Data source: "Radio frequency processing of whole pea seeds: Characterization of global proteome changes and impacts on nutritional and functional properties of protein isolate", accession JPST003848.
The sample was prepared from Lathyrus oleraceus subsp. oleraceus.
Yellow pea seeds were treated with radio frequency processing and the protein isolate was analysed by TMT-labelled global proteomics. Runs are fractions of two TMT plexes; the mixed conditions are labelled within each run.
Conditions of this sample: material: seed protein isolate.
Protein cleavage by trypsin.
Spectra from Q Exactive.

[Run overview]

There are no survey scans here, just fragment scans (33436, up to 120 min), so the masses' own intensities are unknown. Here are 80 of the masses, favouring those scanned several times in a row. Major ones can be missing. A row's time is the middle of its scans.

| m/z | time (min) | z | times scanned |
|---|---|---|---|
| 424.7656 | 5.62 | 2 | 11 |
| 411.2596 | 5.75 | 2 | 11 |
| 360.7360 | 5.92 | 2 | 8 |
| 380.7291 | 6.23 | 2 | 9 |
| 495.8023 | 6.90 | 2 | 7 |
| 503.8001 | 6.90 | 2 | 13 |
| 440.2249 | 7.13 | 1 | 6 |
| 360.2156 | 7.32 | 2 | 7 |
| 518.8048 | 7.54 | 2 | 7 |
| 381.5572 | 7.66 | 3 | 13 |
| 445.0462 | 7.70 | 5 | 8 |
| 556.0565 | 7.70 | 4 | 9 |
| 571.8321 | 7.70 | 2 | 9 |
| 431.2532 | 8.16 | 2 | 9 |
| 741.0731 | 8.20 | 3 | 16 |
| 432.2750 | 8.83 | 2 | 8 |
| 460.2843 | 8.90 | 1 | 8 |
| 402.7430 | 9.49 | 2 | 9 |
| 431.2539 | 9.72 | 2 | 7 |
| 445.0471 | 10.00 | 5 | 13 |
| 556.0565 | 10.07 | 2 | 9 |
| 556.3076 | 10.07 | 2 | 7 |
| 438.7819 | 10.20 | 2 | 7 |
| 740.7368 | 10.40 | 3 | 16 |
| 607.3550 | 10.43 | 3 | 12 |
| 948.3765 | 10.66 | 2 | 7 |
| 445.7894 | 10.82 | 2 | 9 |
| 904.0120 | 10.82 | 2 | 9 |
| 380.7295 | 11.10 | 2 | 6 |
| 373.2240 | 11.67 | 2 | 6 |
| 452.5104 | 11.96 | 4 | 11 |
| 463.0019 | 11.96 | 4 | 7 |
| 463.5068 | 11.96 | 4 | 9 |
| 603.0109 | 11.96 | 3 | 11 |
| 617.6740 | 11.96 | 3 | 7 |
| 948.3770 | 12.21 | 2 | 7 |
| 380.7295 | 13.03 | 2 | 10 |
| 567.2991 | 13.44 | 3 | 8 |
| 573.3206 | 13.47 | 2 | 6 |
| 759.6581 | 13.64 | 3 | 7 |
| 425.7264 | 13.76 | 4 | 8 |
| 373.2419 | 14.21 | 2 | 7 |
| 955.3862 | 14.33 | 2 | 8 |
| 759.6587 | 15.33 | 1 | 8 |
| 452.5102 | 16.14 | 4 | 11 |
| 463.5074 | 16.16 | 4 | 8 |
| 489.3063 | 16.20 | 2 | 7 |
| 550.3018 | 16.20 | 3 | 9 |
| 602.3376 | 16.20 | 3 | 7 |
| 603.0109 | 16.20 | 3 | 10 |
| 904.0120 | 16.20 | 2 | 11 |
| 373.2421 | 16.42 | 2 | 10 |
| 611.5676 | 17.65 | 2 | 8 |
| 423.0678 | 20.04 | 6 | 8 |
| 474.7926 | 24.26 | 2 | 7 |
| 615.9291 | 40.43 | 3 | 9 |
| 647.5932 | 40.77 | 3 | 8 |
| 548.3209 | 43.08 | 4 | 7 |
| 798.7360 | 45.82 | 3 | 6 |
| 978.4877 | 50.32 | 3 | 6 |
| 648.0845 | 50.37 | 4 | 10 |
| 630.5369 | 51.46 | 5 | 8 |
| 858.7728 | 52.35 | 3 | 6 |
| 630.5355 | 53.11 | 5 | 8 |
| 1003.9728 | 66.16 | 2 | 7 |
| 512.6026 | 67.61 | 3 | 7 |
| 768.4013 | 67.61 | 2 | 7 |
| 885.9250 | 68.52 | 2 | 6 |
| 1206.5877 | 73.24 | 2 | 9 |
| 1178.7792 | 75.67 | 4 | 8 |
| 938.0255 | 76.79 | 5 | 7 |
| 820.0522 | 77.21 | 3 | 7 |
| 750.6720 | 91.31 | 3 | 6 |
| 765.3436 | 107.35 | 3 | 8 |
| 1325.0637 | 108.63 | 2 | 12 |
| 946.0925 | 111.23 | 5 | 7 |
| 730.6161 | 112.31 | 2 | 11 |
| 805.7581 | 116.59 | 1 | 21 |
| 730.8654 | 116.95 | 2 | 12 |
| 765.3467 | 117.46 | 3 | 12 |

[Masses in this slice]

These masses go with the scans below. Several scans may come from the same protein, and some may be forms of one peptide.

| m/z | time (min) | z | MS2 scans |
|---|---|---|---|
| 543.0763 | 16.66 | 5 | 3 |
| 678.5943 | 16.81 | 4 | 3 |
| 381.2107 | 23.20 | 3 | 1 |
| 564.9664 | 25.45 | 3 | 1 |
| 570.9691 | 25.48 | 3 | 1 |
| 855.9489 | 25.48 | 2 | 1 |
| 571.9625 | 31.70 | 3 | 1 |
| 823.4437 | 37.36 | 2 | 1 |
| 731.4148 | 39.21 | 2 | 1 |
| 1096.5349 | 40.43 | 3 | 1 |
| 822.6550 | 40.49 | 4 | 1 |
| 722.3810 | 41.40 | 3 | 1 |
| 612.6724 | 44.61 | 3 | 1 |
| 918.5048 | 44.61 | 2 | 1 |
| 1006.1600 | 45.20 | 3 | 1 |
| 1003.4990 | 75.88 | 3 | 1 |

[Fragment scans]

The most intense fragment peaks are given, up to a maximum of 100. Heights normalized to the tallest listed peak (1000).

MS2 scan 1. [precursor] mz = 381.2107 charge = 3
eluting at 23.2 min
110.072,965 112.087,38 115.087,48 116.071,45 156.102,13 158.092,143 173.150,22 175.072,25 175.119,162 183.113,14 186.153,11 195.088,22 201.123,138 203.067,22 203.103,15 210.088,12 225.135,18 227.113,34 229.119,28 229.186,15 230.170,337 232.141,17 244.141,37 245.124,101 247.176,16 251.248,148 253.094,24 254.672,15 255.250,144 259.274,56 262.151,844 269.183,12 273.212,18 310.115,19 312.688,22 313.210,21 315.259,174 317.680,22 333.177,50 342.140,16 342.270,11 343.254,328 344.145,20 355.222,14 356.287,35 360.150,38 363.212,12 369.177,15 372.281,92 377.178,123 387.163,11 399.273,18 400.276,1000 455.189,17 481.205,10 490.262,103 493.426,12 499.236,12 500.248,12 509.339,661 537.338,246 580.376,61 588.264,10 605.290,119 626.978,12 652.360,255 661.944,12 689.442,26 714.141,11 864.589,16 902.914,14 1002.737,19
Ions assigned: 175.119 -> y1, 262.151 -> y2, 377.178 -> y3, 490.262 -> y4, 605.290 -> y5, 343.254 -> b1, 400.276 -> b2, 537.338 -> b3, 652.360 -> b4, 158.092 -> y1-NH3, 244.141 -> y2-H2O, 245.124 -> y2-NH3, 360.150 -> y3-NH3, 588.264 -> y5-NH3, 317.680 -> b4-H2O++, 315.259 -> a1, 372.281 -> a2, 509.339 -> a3, 175.072 -> internal-DS-CO, 195.088 -> internal-GH, 201.123 -> internal-DI-CO, 203.067 -> internal-DS, 229.119 -> internal-DI, 253.094 -> internal-HD, 310.115 -> internal-GHD, 344.145 -> internal-DID, 481.205 -> internal-HDID, 110.072 -> Imm-H, 112.087 -> Imm-R-NH3, 230.170 -> whole tag
Proposed sequence: [+229.1629]-LGHDIDSR
Certainty: very strong

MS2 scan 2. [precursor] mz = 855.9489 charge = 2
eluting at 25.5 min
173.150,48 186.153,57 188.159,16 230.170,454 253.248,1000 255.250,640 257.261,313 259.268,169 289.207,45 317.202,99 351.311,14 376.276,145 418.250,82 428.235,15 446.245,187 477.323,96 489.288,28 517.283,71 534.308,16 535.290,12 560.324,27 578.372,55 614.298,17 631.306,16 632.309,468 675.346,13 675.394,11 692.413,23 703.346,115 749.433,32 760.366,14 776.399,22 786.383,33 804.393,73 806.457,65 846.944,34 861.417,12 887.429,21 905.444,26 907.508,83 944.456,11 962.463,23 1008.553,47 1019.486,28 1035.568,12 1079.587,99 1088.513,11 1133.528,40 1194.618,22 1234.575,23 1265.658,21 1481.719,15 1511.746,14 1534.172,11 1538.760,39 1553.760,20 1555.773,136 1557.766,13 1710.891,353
Ions assigned: 376.276 -> y1, 477.323 -> y2, 578.372 -> y3, 692.413 -> y4, 749.433 -> y5, 806.457 -> y6, 907.508 -> y7, 1008.553 -> y8, 1079.587 -> y9, 1194.618 -> y10, 1265.658 -> y11, 317.202 -> b1, 446.245 -> b2, 517.283 -> b3, 632.309 -> b4, 703.346 -> b5, 804.393 -> b6, 905.444 -> b7, 962.463 -> b8, 1019.486 -> b9, 1133.528 -> b10, 1234.575 -> b11, 675.394 -> y4-NH3, 428.235 -> b2-H2O, 614.298 -> b4-H2O, 786.383 -> b6-H2O, 887.429 -> b7-H2O, 944.456 -> b8-H2O, 289.207 -> a1, 418.250 -> a2, 489.288 -> a3, 776.399 -> a6, 846.944 -> p-H2O++, 1710.891 -> p, 230.170 -> whole tag
Proposed sequence: [+229.1629]-SEADATTGGNTTK[+229.1629]
Certainty: very strong

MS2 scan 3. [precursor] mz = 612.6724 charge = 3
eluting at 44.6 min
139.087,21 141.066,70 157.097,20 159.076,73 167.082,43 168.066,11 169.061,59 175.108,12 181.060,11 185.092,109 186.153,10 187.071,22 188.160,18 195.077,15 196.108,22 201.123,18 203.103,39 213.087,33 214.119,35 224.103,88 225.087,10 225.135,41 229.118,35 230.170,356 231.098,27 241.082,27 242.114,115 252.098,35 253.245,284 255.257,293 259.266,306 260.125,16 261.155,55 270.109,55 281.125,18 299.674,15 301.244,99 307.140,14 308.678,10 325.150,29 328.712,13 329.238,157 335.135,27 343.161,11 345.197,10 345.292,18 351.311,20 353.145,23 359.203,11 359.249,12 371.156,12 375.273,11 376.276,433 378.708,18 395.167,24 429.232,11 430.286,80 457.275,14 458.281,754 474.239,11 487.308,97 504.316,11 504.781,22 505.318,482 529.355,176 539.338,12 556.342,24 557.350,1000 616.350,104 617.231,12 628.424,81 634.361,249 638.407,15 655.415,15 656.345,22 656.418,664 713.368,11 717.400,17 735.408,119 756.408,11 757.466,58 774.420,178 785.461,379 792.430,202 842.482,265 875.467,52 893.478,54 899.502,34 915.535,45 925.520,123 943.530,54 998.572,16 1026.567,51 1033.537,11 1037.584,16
Ions assigned: 376.276 -> y1, 505.318 -> y2, 634.361 -> y3, 735.408 -> y4, 792.430 -> y5, 893.478 -> y6, 329.238 -> b1, 458.281 -> b2, 557.350 -> b3, 656.418 -> b4, 785.461 -> b5, 842.482 -> b6, 943.530 -> b7, 359.249 -> y1-NH3, 487.308 -> y2-H2O, 616.350 -> y3-H2O, 308.678 -> y3-H2O++, 717.400 -> y4-H2O, 359.203 -> y4-H2O++, 774.420 -> y5-H2O, 875.467 -> y6-H2O, 1033.537 -> y8-H2O, 539.338 -> b3-H2O, 638.407 -> b4-H2O, 925.520 -> b7-H2O, 1026.567 -> b8-H2O, 301.244 -> a1, 430.286 -> a2, 529.355 -> a3, 628.424 -> a4, 757.466 -> a5, 915.535 -> a7, 141.066 -> internal-GT-H2O, 159.076 -> internal-GT, 169.061 -> internal-EG-H2O, 175.108 -> internal-TT-CO, 185.092 -> internal-TT-H2O, 187.071 -> internal-EG, 201.123 -> internal-EV-CO, 203.103 -> internal-TT, 213.087 -> internal-TE-H2O, 229.118 -> internal-EV, 231.098 -> internal-TE, 242.114 -> internal-GTT-H2O, 260.125 -> internal-GTT, 230.170 -> whole tag
Proposed sequence: [+229.1629]-VEVVEGTTGTEEK[+229.1629]
Certainty: very strong

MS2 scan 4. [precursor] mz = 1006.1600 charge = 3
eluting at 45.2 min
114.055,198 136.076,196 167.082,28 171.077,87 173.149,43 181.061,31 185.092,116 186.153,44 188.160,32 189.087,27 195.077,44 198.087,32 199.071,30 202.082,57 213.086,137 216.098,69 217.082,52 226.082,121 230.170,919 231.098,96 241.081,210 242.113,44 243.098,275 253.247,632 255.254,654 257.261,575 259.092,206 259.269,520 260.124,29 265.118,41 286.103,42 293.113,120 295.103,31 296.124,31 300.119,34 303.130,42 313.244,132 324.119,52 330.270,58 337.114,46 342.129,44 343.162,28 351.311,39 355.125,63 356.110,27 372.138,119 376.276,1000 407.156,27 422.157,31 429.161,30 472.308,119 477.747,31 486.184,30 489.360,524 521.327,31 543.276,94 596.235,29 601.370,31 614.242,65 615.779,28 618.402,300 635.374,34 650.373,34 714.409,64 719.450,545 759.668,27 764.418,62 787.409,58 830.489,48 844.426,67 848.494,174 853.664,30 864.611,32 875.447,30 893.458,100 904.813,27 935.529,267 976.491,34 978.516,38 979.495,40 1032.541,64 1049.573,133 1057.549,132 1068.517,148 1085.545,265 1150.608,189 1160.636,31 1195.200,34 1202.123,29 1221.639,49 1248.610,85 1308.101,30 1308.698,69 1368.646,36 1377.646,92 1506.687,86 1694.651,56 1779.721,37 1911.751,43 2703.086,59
Ions assigned: 376.276 -> y1, 489.360 -> y2, 618.402 -> y3, 719.450 -> y4, 848.494 -> y5, 935.529 -> y6, 1049.573 -> y7, 1150.608 -> y8, 1221.639 -> y9, 1308.698 -> y10, 1202.123 -> y17++, 114.055 -> b1, 243.098 -> b2, 372.138 -> b3, 486.184 -> b4, 614.242 -> b5, 1085.545 -> b7, 543.276 -> b7++, 1248.610 -> b8, 1377.646 -> b9, 1506.687 -> b10, 601.370 -> y3-NH3, 830.489 -> y5-H2O, 1032.541 -> y7-NH3, 596.235 -> b5-H2O, 1068.517 -> b7-NH3, 1057.549 -> a7, 171.077 -> internal-TS-H2O, 189.087 -> internal-TS, 198.087 -> internal-TN-H2O, 199.071 -> internal-SE-H2O, 202.082 -> internal-NS, 213.086 -> internal-ET-H2O, 216.098 -> internal-TN, 217.082 -> internal-SE, 231.098 -> internal-ET, 241.081 -> internal-EE-H2O, 242.113 -> internal-TSA-H2O, 259.092 -> internal-EE, 260.124 -> internal-TSA, 265.118 -> internal-YE-CO, 293.113 -> internal-YE, 303.130 -> internal-TNS, 422.157 -> internal-YEE, 472.308 -> internal-NK[+229.1629], 521.327 -> internal-K[+229.1629]Y, 635.374 -> internal-NK[+229.1629]Y, 650.373 -> internal-K[+229.1629]YE, 714.409 -> internal-NQNK[+229.1629], 764.418 -> internal-NK[+229.1629]YE, 136.076 -> Imm-Y, 230.170 -> whole tag
Proposed sequence: [+42.0106]-AEENQNK[+229.1629]YEETTSATNSETEIK[+229.1629]
Certainty: very strong

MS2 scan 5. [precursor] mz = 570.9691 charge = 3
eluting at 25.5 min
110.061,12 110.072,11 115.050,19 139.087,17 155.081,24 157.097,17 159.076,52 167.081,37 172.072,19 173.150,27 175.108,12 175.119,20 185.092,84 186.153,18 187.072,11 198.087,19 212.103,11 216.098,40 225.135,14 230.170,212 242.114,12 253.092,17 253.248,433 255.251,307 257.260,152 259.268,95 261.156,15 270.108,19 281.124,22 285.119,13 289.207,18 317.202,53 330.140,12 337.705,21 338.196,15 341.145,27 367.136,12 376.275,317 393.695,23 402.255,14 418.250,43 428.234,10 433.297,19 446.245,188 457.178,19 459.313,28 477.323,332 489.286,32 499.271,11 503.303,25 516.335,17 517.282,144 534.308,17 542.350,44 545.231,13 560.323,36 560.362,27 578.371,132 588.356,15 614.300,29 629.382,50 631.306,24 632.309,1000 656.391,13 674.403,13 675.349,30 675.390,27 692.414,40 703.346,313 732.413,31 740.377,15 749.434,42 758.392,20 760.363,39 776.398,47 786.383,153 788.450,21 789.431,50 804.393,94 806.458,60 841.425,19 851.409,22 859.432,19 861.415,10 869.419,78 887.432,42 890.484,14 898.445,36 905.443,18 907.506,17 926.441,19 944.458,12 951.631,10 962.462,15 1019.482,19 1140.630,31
Same neutral mass as scan 2, in a different charge state and at about the same time. Recurring here: that scan's b9, y1, y2, y3, y4, y5, y6 and y7.
Ions assigned: 376.275 -> y1, 477.323 -> y2, 578.371 -> y3, 692.414 -> y4, 749.434 -> y5, 806.458 -> y6, 907.506 -> y7, 317.202 -> b1, 446.245 -> b2, 517.282 -> b3, 632.309 -> b4, 703.346 -> b5, 804.393 -> b6, 905.443 -> b7, 962.462 -> b8, 1019.482 -> b9, 459.313 -> y2-H2O, 560.362 -> y3-H2O, 674.403 -> y4-H2O, 675.390 -> y4-NH3, 337.705 -> y4-H2O++, 338.196 -> y4-NH3++, 732.413 -> y5-NH3, 788.450 -> y6-H2O, 789.431 -> y6-NH3, 890.484 -> y7-NH3, 428.234 -> b2-H2O, 499.271 -> b3-H2O, 614.300 -> b4-H2O, 786.383 -> b6-H2O, 887.432 -> b7-H2O, 944.458 -> b8-H2O, 289.207 -> a1, 418.250 -> a2, 489.286 -> a3, 675.349 -> a5, 776.398 -> a6, 115.050 -> internal-GG, 159.076 -> internal-TG, 172.072 -> internal-GN, 187.072 -> internal-AD, 198.087 -> internal-NT-H2O, 216.098 -> internal-NT, 330.140 -> internal-TGGN, 230.170 -> whole tag
Proposed sequence: [+229.1629]-SEADATTGGNTTK[+229.1629]
Certainty: very strong

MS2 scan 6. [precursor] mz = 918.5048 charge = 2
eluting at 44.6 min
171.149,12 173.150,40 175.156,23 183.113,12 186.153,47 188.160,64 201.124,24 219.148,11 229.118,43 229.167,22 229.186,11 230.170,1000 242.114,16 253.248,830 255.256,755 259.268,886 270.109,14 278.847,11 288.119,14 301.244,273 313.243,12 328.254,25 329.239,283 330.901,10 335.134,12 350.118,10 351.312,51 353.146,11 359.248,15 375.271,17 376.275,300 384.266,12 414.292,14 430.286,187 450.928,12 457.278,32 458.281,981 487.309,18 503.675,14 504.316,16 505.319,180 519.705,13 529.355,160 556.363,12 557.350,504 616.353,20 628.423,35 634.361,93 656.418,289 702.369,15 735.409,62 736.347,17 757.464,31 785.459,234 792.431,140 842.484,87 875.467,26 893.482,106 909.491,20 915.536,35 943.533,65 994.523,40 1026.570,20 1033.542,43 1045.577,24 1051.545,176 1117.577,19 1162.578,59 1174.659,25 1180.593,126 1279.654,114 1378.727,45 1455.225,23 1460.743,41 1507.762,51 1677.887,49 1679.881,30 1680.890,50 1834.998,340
Same neutral mass as scan 3, in a different charge state and at about the same time. Recurring here: that scan's b6, b7, y1, y2, y3, y4, y5 and y6.
Ions assigned: 376.275 -> y1, 505.319 -> y2, 634.361 -> y3, 735.409 -> y4, 792.431 -> y5, 893.482 -> y6, 994.523 -> y7, 1051.545 -> y8, 1180.593 -> y9, 1279.654 -> y10, 1378.727 -> y11, 1507.762 -> y12, 329.239 -> b1, 458.281 -> b2, 557.350 -> b3, 656.418 -> b4, 785.459 -> b5, 842.484 -> b6, 943.533 -> b7, 1460.743 -> b12, 359.248 -> y1-NH3, 487.309 -> y2-H2O, 616.353 -> y3-H2O, 875.467 -> y6-H2O, 1033.542 -> y8-H2O, 1162.578 -> y9-H2O, 1026.570 -> b8-H2O, 301.244 -> a1, 430.286 -> a2, 529.355 -> a3, 628.423 -> a4, 757.464 -> a5, 915.536 -> a7, 909.491 -> p-H2O++, 201.124 -> internal-EV-CO, 229.118 -> internal-EV, 270.109 -> internal-EGT-H2O, 288.119 -> internal-EGT, 230.170 -> whole tag
Proposed sequence: [+229.1629]-VEVVEGTTGTEEK[+229.1629]
Certainty: very strong

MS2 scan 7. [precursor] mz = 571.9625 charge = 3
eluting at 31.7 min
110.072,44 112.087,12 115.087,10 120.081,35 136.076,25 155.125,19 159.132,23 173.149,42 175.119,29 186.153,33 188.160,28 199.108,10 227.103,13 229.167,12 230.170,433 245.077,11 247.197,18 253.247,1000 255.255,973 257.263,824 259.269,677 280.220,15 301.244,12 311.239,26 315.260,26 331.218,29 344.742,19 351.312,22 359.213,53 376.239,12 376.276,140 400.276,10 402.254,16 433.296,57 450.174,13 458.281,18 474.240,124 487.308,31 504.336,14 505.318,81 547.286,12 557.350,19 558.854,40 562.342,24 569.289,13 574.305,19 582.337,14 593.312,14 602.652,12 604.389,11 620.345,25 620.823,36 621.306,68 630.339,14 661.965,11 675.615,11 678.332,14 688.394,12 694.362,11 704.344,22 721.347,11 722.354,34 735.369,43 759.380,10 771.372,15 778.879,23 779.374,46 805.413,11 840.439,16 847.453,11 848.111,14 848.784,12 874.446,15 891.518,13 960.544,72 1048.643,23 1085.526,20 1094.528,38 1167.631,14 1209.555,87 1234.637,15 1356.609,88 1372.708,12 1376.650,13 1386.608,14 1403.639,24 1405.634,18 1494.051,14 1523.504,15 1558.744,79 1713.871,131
Ions assigned: 376.276 -> y1, 505.318 -> y2, 620.345 -> y3, 735.369 -> y4, 547.286 -> y7++, 620.823 -> y8++, 678.332 -> y9++, 359.213 -> b1, 474.240 -> b2, 621.306 -> b3, 722.354 -> b4, 1094.528 -> b7, 1209.555 -> b8, 487.308 -> y2-H2O, 874.446 -> y5-NH3, 704.344 -> b4-H2O, 331.218 -> a1, 593.312 -> a3, 694.362 -> a4, 1713.871 -> p, 112.087 -> Imm-R-NH3, 120.081 -> Imm-F, 230.170 -> whole tag
Proposed sequence: [+229.1629]-EDFTTRDDEK[+229.1629]
Certainty: strong

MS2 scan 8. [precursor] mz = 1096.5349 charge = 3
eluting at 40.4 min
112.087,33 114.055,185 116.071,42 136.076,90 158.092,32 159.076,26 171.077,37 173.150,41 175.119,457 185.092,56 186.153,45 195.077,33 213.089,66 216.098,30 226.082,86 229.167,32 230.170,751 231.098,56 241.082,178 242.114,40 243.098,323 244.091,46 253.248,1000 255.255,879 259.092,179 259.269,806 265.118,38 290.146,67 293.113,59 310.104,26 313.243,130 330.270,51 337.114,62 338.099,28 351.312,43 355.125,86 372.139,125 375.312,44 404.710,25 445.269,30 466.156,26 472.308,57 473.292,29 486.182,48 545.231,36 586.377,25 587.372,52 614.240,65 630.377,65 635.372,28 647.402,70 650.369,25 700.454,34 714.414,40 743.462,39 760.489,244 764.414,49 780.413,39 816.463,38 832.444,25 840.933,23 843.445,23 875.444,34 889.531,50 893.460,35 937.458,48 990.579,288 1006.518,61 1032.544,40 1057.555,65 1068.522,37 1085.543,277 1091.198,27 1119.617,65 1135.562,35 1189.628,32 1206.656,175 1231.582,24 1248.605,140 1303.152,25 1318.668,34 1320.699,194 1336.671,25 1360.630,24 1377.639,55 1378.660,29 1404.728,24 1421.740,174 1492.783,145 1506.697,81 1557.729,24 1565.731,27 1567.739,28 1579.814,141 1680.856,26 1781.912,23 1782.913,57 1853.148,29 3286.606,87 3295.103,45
Against scan 4, the neutral mass is about 271.12 Da heavier. The peaks in common include that scan's b2, b3, b4, b5, b7, b8, b9 and b10. Shifted by that mass: that scan's y1 to 647.402 (y3 here), y2 to 760.489 (y4 here), y3 to 889.531 (y5 here), y4 to 990.579 (y6 here), y5 to 1119.617 (y7 here).
Ions assigned: 175.119 -> y1, 290.146 -> y2, 647.402 -> y3, 760.489 -> y4, 889.531 -> y5, 445.269 -> y5++, 990.579 -> y6, 1119.617 -> y7, 1206.656 -> y8, 1320.699 -> y9, 1421.740 -> y10, 1492.783 -> y11, 1579.814 -> y12, 1680.856 -> y13, 840.933 -> y13++, 1781.912 -> y14, 114.055 -> b1, 243.098 -> b2, 372.139 -> b3, 486.182 -> b4, 614.240 -> b5, 1085.543 -> b7, 1248.605 -> b8, 1377.639 -> b9, 1506.697 -> b10, 158.092 -> y1-NH3, 630.377 -> y3-NH3, 743.462 -> y4-NH3, 1189.628 -> y8-NH3, 1404.728 -> y10-NH3, 1068.522 -> b7-NH3, 1231.582 -> b8-NH3, 1360.630 -> b9-NH3, 1057.555 -> a7, 586.377 -> internal-IK[+229.1629]D, 635.372 -> internal-NK[+229.1629]Y, 650.369 -> internal-K[+229.1629]YE, 714.414 -> internal-NQNK[+229.1629], 764.414 -> internal-NK[+229.1629]YE, 112.087 -> Imm-R-NH3, 136.076 -> Imm-Y, 230.170 -> whole tag
Proposed sequence: [+42.0106]-AEENQNK[+229.1629]YEETTSATNSETEIK[+229.1629]DR
Certainty: very strong

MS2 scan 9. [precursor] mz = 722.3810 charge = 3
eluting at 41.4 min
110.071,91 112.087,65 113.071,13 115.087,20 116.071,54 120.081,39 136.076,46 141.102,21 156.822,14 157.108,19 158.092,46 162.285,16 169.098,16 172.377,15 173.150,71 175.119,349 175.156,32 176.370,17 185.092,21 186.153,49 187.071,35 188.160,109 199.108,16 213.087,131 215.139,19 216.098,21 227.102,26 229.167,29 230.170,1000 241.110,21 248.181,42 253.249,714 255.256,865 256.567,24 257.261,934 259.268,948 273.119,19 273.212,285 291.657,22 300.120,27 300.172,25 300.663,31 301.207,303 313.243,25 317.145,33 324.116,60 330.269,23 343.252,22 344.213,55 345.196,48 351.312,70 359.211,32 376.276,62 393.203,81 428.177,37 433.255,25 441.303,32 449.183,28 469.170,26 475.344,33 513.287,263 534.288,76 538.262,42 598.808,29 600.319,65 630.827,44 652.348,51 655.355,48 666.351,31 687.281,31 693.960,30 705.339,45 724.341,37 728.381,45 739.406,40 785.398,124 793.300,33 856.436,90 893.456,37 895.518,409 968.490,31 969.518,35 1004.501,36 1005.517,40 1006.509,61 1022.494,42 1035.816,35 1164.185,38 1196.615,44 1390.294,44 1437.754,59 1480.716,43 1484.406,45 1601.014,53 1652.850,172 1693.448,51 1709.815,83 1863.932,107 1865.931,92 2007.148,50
Ions assigned: 175.119 -> y1, 538.262 -> y4, 895.518 -> y5, 534.288 -> y7++, 1196.615 -> y8, 598.808 -> y8++, 655.355 -> y9++, 1437.754 -> y11, 1652.850 -> y13, 301.207 -> b1, 513.287 -> b3, 600.319 -> b4, 728.381 -> b5, 785.398 -> b6, 856.436 -> b7, 969.518 -> b8, 157.108 -> y1-H2O, 158.092 -> y1-NH3, 273.212 -> a1, 273.119 -> internal-SQG, 300.120 -> internal-PDS, 428.177 -> internal-PDSQ, 112.087 -> Imm-R-NH3, 120.081 -> Imm-F, 230.170 -> whole tag
Proposed sequence: [+229.1629]-APDSQGALEGDK[+229.1629]FSER
Certainty: very strong

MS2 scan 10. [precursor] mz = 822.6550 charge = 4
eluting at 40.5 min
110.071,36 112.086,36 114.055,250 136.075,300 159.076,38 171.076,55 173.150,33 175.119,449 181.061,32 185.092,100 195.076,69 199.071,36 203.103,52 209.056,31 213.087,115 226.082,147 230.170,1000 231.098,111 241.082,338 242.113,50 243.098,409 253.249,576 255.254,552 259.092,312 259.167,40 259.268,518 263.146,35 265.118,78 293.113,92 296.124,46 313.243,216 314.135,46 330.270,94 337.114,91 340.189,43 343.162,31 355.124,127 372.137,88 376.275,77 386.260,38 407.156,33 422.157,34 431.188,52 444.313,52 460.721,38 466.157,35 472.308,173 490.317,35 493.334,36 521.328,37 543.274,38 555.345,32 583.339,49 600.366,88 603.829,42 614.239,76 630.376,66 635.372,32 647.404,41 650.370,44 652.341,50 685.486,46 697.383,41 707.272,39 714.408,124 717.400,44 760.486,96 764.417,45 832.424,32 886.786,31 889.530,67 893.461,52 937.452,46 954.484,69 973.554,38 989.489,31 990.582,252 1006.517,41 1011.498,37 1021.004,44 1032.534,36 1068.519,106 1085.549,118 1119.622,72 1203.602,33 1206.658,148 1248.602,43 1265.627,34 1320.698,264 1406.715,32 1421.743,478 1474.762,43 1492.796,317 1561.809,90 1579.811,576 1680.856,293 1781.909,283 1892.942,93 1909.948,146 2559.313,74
The same neutral mass as scan 8, at another charge and at about the same time. Shared peaks include scan 8's y6, y7, y8, y9, y10, y12, y13 and y14.
Ions assigned: 175.119 -> y1, 647.404 -> y3, 760.486 -> y4, 889.530 -> y5, 990.582 -> y6, 1119.622 -> y7, 1206.658 -> y8, 603.829 -> y8++, 1320.698 -> y9, 1421.743 -> y10, 1579.811 -> y12, 1680.856 -> y13, 1781.909 -> y14, 114.055 -> b1, 243.098 -> b2, 372.137 -> b3, 614.239 -> b5, 1085.549 -> b7, 543.274 -> b7++, 1248.602 -> b8, 630.376 -> y3-NH3, 973.554 -> y6-NH3, 652.341 -> y9-NH3++, 1474.762 -> y11-H2O, 1561.809 -> y12-H2O, 832.424 -> y13-NH3++, 1892.942 -> y15-H2O, 1011.498 -> y16-H2O++, 1068.519 -> b7-NH3, 159.076 -> internal-SA, 185.092 -> internal-TT-H2O, 203.103 -> internal-TT, 213.087 -> internal-ET-H2O, 231.098 -> internal-ET, 241.082 -> internal-EE-H2O, 259.092 -> internal-EE, 265.118 -> internal-YE-CO, 293.113 -> internal-YE, 422.157 -> internal-YEE, 444.313 -> internal-NK[+229.1629]-CO, 472.308 -> internal-NK[+229.1629], 493.334 -> internal-K[+229.1629]Y-CO, 521.328 -> internal-K[+229.1629]Y, 600.366 -> internal-QNK[+229.1629], 635.372 -> internal-NK[+229.1629]Y, 650.370 -> internal-K[+229.1629]YE, 714.408 -> internal-NQNK[+229.1629], 764.417 -> internal-NK[+229.1629]YE, 112.086 -> Imm-R-NH3, 136.075 -> Imm-Y, 230.170 -> whole tag
Proposed sequence: [+42.0106]-AEENQNK[+229.1629]YEETTSATNSETEIK[+229.1629]DR
Certainty: very strong

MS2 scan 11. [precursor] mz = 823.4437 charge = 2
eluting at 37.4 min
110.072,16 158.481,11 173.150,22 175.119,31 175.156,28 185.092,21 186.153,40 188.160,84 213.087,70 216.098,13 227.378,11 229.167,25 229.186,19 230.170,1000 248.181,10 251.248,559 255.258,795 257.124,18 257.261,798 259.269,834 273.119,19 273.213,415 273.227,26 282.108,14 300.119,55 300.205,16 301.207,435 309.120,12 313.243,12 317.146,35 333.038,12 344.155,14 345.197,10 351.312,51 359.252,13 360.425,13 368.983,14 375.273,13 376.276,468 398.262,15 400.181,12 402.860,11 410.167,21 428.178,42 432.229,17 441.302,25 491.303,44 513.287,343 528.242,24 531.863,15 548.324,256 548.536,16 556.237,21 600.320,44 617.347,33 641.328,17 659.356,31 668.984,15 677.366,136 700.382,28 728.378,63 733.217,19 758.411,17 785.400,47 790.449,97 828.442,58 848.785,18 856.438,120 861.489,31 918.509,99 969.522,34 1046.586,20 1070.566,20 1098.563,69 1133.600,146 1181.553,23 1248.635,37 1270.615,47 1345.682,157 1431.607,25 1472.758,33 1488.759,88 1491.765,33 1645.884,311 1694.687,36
Relative to scan 9, this peptide measures about 519.25 Da lighter. Shared peaks include that scan's b1, b3, b4, b5, b6, b7 and b8. Moved by the same mass: scan 9's y5 to 376.276 (y1 here), y8 to 677.366 (y4 here), y11 to 918.509 (y7 here), y13 to 1133.600 (y9 here).
Ions assigned: 376.276 -> y1, 491.303 -> y2, 548.324 -> y3, 677.366 -> y4, 790.449 -> y5, 861.489 -> y6, 918.509 -> y7, 1133.600 -> y9, 1248.635 -> y10, 1345.682 -> y11, 301.207 -> b1, 398.262 -> b2, 513.287 -> b3, 600.320 -> b4, 728.378 -> b5, 785.400 -> b6, 856.438 -> b7, 969.522 -> b8, 1098.563 -> b9, 1270.615 -> b11, 359.252 -> y1-NH3, 659.356 -> y4-H2O, 273.213 -> a1, 700.382 -> a5, 828.442 -> a7, 1070.566 -> a9, 1645.884 -> p, 257.124 -> internal-QGA, 273.119 -> internal-SQG, 282.108 -> internal-PDS-H2O, 300.119 -> internal-PDS, 344.155 -> internal-SQGA, 428.178 -> internal-PDSQ, 556.237 -> internal-PDSQGA, 230.170 -> whole tag
Proposed sequence: [+229.1629]-APDSQGALEGDK[+229.1629]
Certainty: very strong

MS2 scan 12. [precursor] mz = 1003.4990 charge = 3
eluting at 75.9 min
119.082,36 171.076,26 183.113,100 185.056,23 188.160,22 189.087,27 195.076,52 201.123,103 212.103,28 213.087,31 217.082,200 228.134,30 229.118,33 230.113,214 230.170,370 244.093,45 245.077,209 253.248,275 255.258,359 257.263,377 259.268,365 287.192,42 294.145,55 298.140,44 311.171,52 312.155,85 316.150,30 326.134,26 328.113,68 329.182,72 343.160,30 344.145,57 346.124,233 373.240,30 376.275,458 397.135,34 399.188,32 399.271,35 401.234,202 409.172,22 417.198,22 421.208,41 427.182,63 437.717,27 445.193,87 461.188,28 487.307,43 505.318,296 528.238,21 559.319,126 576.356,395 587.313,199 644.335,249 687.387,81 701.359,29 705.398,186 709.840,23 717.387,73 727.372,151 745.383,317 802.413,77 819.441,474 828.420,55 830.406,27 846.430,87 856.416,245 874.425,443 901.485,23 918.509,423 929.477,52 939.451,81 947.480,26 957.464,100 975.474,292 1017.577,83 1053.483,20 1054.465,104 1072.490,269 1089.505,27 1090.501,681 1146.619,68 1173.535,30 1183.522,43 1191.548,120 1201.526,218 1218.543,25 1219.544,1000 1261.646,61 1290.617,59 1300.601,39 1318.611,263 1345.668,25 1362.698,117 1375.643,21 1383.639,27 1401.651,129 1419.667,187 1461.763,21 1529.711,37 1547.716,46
Ions assigned: 376.275 -> y1, 505.318 -> y2, 576.356 -> y3, 705.398 -> y4, 819.441 -> y5, 918.509 -> y6, 1017.577 -> y7, 1146.619 -> y8, 1261.646 -> y9, 1362.698 -> y10, 1461.763 -> y11, 287.192 -> b1, 401.234 -> b2, 587.313 -> b3, 644.335 -> b4, 745.383 -> b5, 874.425 -> b6, 975.474 -> b7, 1090.501 -> b8, 1219.544 -> b9, 1318.611 -> b10, 1419.667 -> b11, 1547.716 -> b12, 487.307 -> y2-H2O, 687.387 -> y4-H2O, 802.413 -> y5-NH3, 901.485 -> y6-NH3, 1345.668 -> y10-NH3, 727.372 -> b5-H2O, 856.416 -> b6-H2O, 957.464 -> b7-H2O, 1072.490 -> b8-H2O, 1201.526 -> b9-H2O, 1300.601 -> b10-H2O, 1401.651 -> b11-H2O, 1529.711 -> b12-H2O, 373.240 -> a2, 559.319 -> a3, 717.387 -> a5, 846.430 -> a6, 947.480 -> a7, 1191.548 -> a9, 1290.617 -> a10, 183.113 -> internal-VT-H2O, 189.087 -> internal-TD-CO, 201.123 -> internal-VT, 212.103 -> internal-TQ-H2O, 217.082 -> internal-TD, 228.134 -> internal-QV, 229.118 -> internal-EV, 230.113 -> internal-TQ, 244.093 -> internal-NE, 245.077 -> internal-DE, 298.140 -> internal-VTD-H2O, 311.171 -> internal-VTQ-H2O, 316.150 -> internal-VTD, 326.134 -> internal-DEV-H2O, 328.113 -> internal-ETD-H2O, 329.182 -> internal-VTQ, 343.160 -> internal-VNE, 344.145 -> internal-DEV, 346.124 -> internal-ETD, 445.193 -> internal-TDEV, 230.170 -> whole tag
Proposed sequence: [+229.1629]-GNWGTETDEVTQVTDEVVNEAEK[+229.1629]
Certainty: very strong

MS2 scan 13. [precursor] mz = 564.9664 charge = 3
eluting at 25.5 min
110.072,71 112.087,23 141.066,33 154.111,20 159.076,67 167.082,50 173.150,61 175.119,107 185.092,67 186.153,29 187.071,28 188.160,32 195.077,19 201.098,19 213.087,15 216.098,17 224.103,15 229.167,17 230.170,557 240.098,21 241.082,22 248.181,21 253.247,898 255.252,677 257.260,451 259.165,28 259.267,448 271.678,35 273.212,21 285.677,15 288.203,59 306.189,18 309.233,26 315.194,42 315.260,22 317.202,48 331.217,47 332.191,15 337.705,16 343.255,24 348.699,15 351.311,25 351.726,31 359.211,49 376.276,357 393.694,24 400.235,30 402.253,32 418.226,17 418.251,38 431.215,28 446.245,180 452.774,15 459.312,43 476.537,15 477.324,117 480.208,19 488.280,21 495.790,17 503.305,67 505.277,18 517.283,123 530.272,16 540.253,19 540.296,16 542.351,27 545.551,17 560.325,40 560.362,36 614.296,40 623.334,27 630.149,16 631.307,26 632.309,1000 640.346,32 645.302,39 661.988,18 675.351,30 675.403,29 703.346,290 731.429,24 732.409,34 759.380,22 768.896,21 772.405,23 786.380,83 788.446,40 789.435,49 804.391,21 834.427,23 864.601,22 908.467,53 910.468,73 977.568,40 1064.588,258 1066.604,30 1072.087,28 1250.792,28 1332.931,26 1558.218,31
Relative to scan 2, this peptide measures about 18.01 Da lighter. Recurring here: scan 2's b1, b2, b3, b4, b5, b6, y1 and y2. Moved by the same mass: scan 2's y3 to 560.362, y5 to 731.429, y6 to 788.446.
Ions assigned: 376.276 -> y1, 477.324 -> y2, 560.362 -> y3, 337.705 -> y4++, 731.429 -> y5, 788.446 -> y6, 317.202 -> b1, 446.245 -> b2, 517.283 -> b3, 632.309 -> b4, 703.346 -> b5, 804.391 -> b6, 459.312 -> y2-H2O, 542.351 -> y3-H2O, 271.678 -> y3-H2O++, 614.296 -> b4-H2O, 786.380 -> b6-H2O, 418.251 -> a2, 675.351 -> a5, 216.098 -> internal-TGG, 230.170 -> whole tag
Proposed sequence: [+229.1629]-SEADATTGGNT[-18.0106]TK[+229.1629]
Certainty: moderate
Alternative assignments: [+229.1629]-SEADATTGGNTT[-18.0106]K[+229.1629] (very weak)
The fragments leave the site open.

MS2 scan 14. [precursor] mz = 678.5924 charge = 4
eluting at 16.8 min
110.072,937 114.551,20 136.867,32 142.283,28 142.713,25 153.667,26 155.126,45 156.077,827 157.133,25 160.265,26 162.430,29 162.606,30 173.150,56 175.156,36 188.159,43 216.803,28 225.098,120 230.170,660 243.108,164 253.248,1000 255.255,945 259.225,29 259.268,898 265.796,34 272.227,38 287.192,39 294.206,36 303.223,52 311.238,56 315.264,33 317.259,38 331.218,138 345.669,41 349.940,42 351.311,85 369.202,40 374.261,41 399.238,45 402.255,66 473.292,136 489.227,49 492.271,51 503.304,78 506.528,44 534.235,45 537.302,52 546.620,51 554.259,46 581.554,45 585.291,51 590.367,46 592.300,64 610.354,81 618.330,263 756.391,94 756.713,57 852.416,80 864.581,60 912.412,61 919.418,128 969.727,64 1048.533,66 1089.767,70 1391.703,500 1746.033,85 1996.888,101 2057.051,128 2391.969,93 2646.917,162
Ions assigned: 156.077 -> y1, 243.108 -> y2, 592.300 -> y8++, 331.218 -> b1, 402.255 -> b2, 503.304 -> b3, 618.330 -> b4, 919.418 -> b7, 1391.703 -> b9, 756.391 -> b14+++, 225.098 -> y2-H2O, 303.223 -> a1, 374.261 -> a2, 610.354 -> internal-K[+229.1629]DH, 110.072 -> Imm-H, 230.170 -> whole tag
Proposed sequence: [+229.1629]-TATDGEDK[+229.1629]DHHK[+229.1629]DETTSH
Certainty: very strong

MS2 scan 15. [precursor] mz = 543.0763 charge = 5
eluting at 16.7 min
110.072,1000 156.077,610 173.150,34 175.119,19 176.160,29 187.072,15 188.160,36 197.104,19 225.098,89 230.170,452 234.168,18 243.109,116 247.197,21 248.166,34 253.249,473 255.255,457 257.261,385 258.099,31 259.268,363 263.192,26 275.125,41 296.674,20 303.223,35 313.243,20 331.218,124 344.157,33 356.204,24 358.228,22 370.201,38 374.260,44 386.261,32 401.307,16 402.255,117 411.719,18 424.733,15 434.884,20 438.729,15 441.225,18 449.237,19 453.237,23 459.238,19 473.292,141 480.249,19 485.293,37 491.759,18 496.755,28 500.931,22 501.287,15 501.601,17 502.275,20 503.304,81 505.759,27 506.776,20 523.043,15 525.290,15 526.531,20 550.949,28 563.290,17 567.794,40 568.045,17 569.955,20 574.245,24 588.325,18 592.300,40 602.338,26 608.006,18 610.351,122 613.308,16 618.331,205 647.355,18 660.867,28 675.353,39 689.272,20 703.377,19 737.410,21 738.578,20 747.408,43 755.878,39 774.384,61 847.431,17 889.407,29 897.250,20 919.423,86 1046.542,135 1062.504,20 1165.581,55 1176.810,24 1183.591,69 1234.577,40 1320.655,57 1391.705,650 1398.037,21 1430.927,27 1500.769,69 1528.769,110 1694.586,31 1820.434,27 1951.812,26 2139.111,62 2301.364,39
The same neutral mass as scan 14, at another charge and at about the same time. Recurring here: scan 14's b2, b3, b4, b7, b9, y1, y2 and y8++.
Ions assigned: 156.077 -> y1, 243.109 -> y2, 344.157 -> y3, 574.245 -> y5, 689.272 -> y6, 1046.542 -> y7, 1183.591 -> y8, 592.300 -> y8++, 1320.655 -> y9, 331.218 -> b1, 402.255 -> b2, 503.304 -> b3, 618.331 -> b4, 675.353 -> b5, 919.423 -> b7, 1391.705 -> b9, 1528.769 -> b10, 225.098 -> y2-H2O, 1165.581 -> y8-H2O, 485.293 -> b3-H2O, 755.878 -> b10-H2O++, 303.223 -> a1, 374.260 -> a2, 647.355 -> a5, 1500.769 -> a10, 187.072 -> internal-GE, 275.125 -> internal-HH, 473.292 -> internal-DK[+229.1629], 602.338 -> internal-EDK[+229.1629], 610.351 -> internal-K[+229.1629]DH, 747.408 -> internal-K[+229.1629]DHH, 110.072 -> Imm-H, 230.170 -> whole tag
Proposed sequence: [+229.1629]-TATDGEDK[+229.1629]DHHK[+229.1629]DETTSH
Certainty: very strong

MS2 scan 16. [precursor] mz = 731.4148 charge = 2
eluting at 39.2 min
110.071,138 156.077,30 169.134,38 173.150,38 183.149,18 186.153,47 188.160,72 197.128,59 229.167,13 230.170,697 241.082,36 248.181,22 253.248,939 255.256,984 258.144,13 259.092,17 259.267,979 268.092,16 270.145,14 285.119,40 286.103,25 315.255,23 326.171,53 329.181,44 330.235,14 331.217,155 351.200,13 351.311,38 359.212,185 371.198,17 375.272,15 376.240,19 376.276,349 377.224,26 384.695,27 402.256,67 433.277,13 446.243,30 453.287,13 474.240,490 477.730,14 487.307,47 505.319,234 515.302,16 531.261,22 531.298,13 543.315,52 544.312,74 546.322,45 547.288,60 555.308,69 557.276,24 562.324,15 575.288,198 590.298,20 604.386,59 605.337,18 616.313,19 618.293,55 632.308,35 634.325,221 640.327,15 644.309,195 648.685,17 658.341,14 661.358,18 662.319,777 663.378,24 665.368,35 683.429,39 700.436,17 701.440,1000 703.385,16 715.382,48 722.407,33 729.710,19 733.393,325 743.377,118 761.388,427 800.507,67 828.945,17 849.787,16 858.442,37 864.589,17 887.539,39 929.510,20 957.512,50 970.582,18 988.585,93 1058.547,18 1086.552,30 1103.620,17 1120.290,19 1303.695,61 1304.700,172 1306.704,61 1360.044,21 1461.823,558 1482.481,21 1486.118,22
Ions assigned: 376.276 -> y1, 505.319 -> y2, 604.386 -> y3, 701.440 -> y4, 800.507 -> y5, 887.539 -> y6, 988.585 -> y7, 1103.620 -> y8, 359.212 -> b1, 474.240 -> b2, 575.288 -> b3, 662.319 -> b4, 761.388 -> b5, 858.442 -> b6, 957.512 -> b7, 1086.552 -> b8, 487.307 -> y2-H2O, 683.429 -> y4-H2O, 970.582 -> y7-H2O, 557.276 -> b3-H2O, 644.309 -> b4-H2O, 743.377 -> b5-H2O, 331.217 -> a1, 446.243 -> a2, 547.288 -> a3, 634.325 -> a4, 733.393 -> a5, 929.510 -> a7, 722.407 -> p-H2O++, 1461.823 -> p, 169.134 -> internal-VP-CO, 197.128 -> internal-VP, 326.171 -> internal-PVE, 230.170 -> whole tag
Proposed sequence: [+229.1629]-EDTSVPVEK[+229.1629]
Certainty: very strong

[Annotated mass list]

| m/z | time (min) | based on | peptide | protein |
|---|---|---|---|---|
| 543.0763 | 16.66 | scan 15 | [+229.1629]-TATDGEDK[+229.1629]DHHK[+229.1629]DETTSH | Dehydrin (A0A9D5AE83) |
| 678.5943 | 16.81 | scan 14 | [+229.1629]-TATDGEDK[+229.1629]DHHK[+229.1629]DETTSH | Dehydrin (A0A9D5AE83) |
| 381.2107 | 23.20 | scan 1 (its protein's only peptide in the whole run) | [+229.1629]-LGHDIDSR | Long chain acyl-CoA synthetase 8 (A0A9D4WRR2) (rests on one peptide) |
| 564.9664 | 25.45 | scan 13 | [+229.1629]-SEADATTGGNT[-18.0106]TK[+229.1629] (site uncertain) | Guanine nucleotide-binding protein subunit beta (A0A9D4VEV3) |
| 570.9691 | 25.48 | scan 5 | [+229.1629]-SEADATTGGNTTK[+229.1629] | Guanine nucleotide-binding protein subunit beta (A0A9D4VEV3) |
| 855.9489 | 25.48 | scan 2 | [+229.1629]-SEADATTGGNTTK[+229.1629] | Guanine nucleotide-binding protein subunit beta (A0A9D4VEV3) |
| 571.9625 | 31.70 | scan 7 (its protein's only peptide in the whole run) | [+229.1629]-EDFTTRDDEK[+229.1629] | Succinate dehydrogenase [ubiquinone] flavoprotein subunit, mitochondrial (A0A9D4YG42) (rests on one peptide) |
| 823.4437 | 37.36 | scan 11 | [+229.1629]-APDSQGALEGDK[+229.1629] | Hyaluronan/mRNA-binding protein domain-containing protein (A0A9D4XWH1) |
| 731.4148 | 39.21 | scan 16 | [+229.1629]-EDTSVPVEK[+229.1629] | Dehydrin (A0A9D5AE83) |
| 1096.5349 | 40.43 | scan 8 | [+42.0106]-AEENQNK[+229.1629]YEETTSATNSETEIK[+229.1629]DR | Dehydrin (A0A9D5AE83) |
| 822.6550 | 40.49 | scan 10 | [+42.0106]-AEENQNK[+229.1629]YEETTSATNSETEIK[+229.1629]DR | Dehydrin (A0A9D5AE83) |
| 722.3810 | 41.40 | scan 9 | [+229.1629]-APDSQGALEGDK[+229.1629]FSER | Hyaluronan/mRNA-binding protein domain-containing protein (A0A9D4XWH1) |
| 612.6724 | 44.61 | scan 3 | [+229.1629]-VEVVEGTTGTEEK[+229.1629] | Dehydrin (A0A9D5AE83) |
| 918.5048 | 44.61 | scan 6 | [+229.1629]-VEVVEGTTGTEEK[+229.1629] | Dehydrin (A0A9D5AE83) |
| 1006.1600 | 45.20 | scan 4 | [+42.0106]-AEENQNK[+229.1629]YEETTSATNSETEIK[+229.1629] | Dehydrin (A0A9D5AE83) |
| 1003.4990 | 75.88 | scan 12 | [+229.1629]-GNWGTETDEVTQVTDEVVNEAEK[+229.1629] | Hyaluronan/mRNA-binding protein domain-containing protein (A0A9D4XWH1) |

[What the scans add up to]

- Scans 3, 4, 6, 8, 10, 14, 15 and 16: 5 peptides of Dehydrin (KIW84_050139, A0A9D5AE83). These scans cover residues 2-25, 113-134 and 199-216 of its 216 residues.
- Scans 9, 11 and 12: 3 peptides of Hyaluronan/mRNA-binding protein domain-containing protein (KIW84_033284, A0A9D4XWH1). These scans cover residues 109-124 and 177-199 of its 366 residues.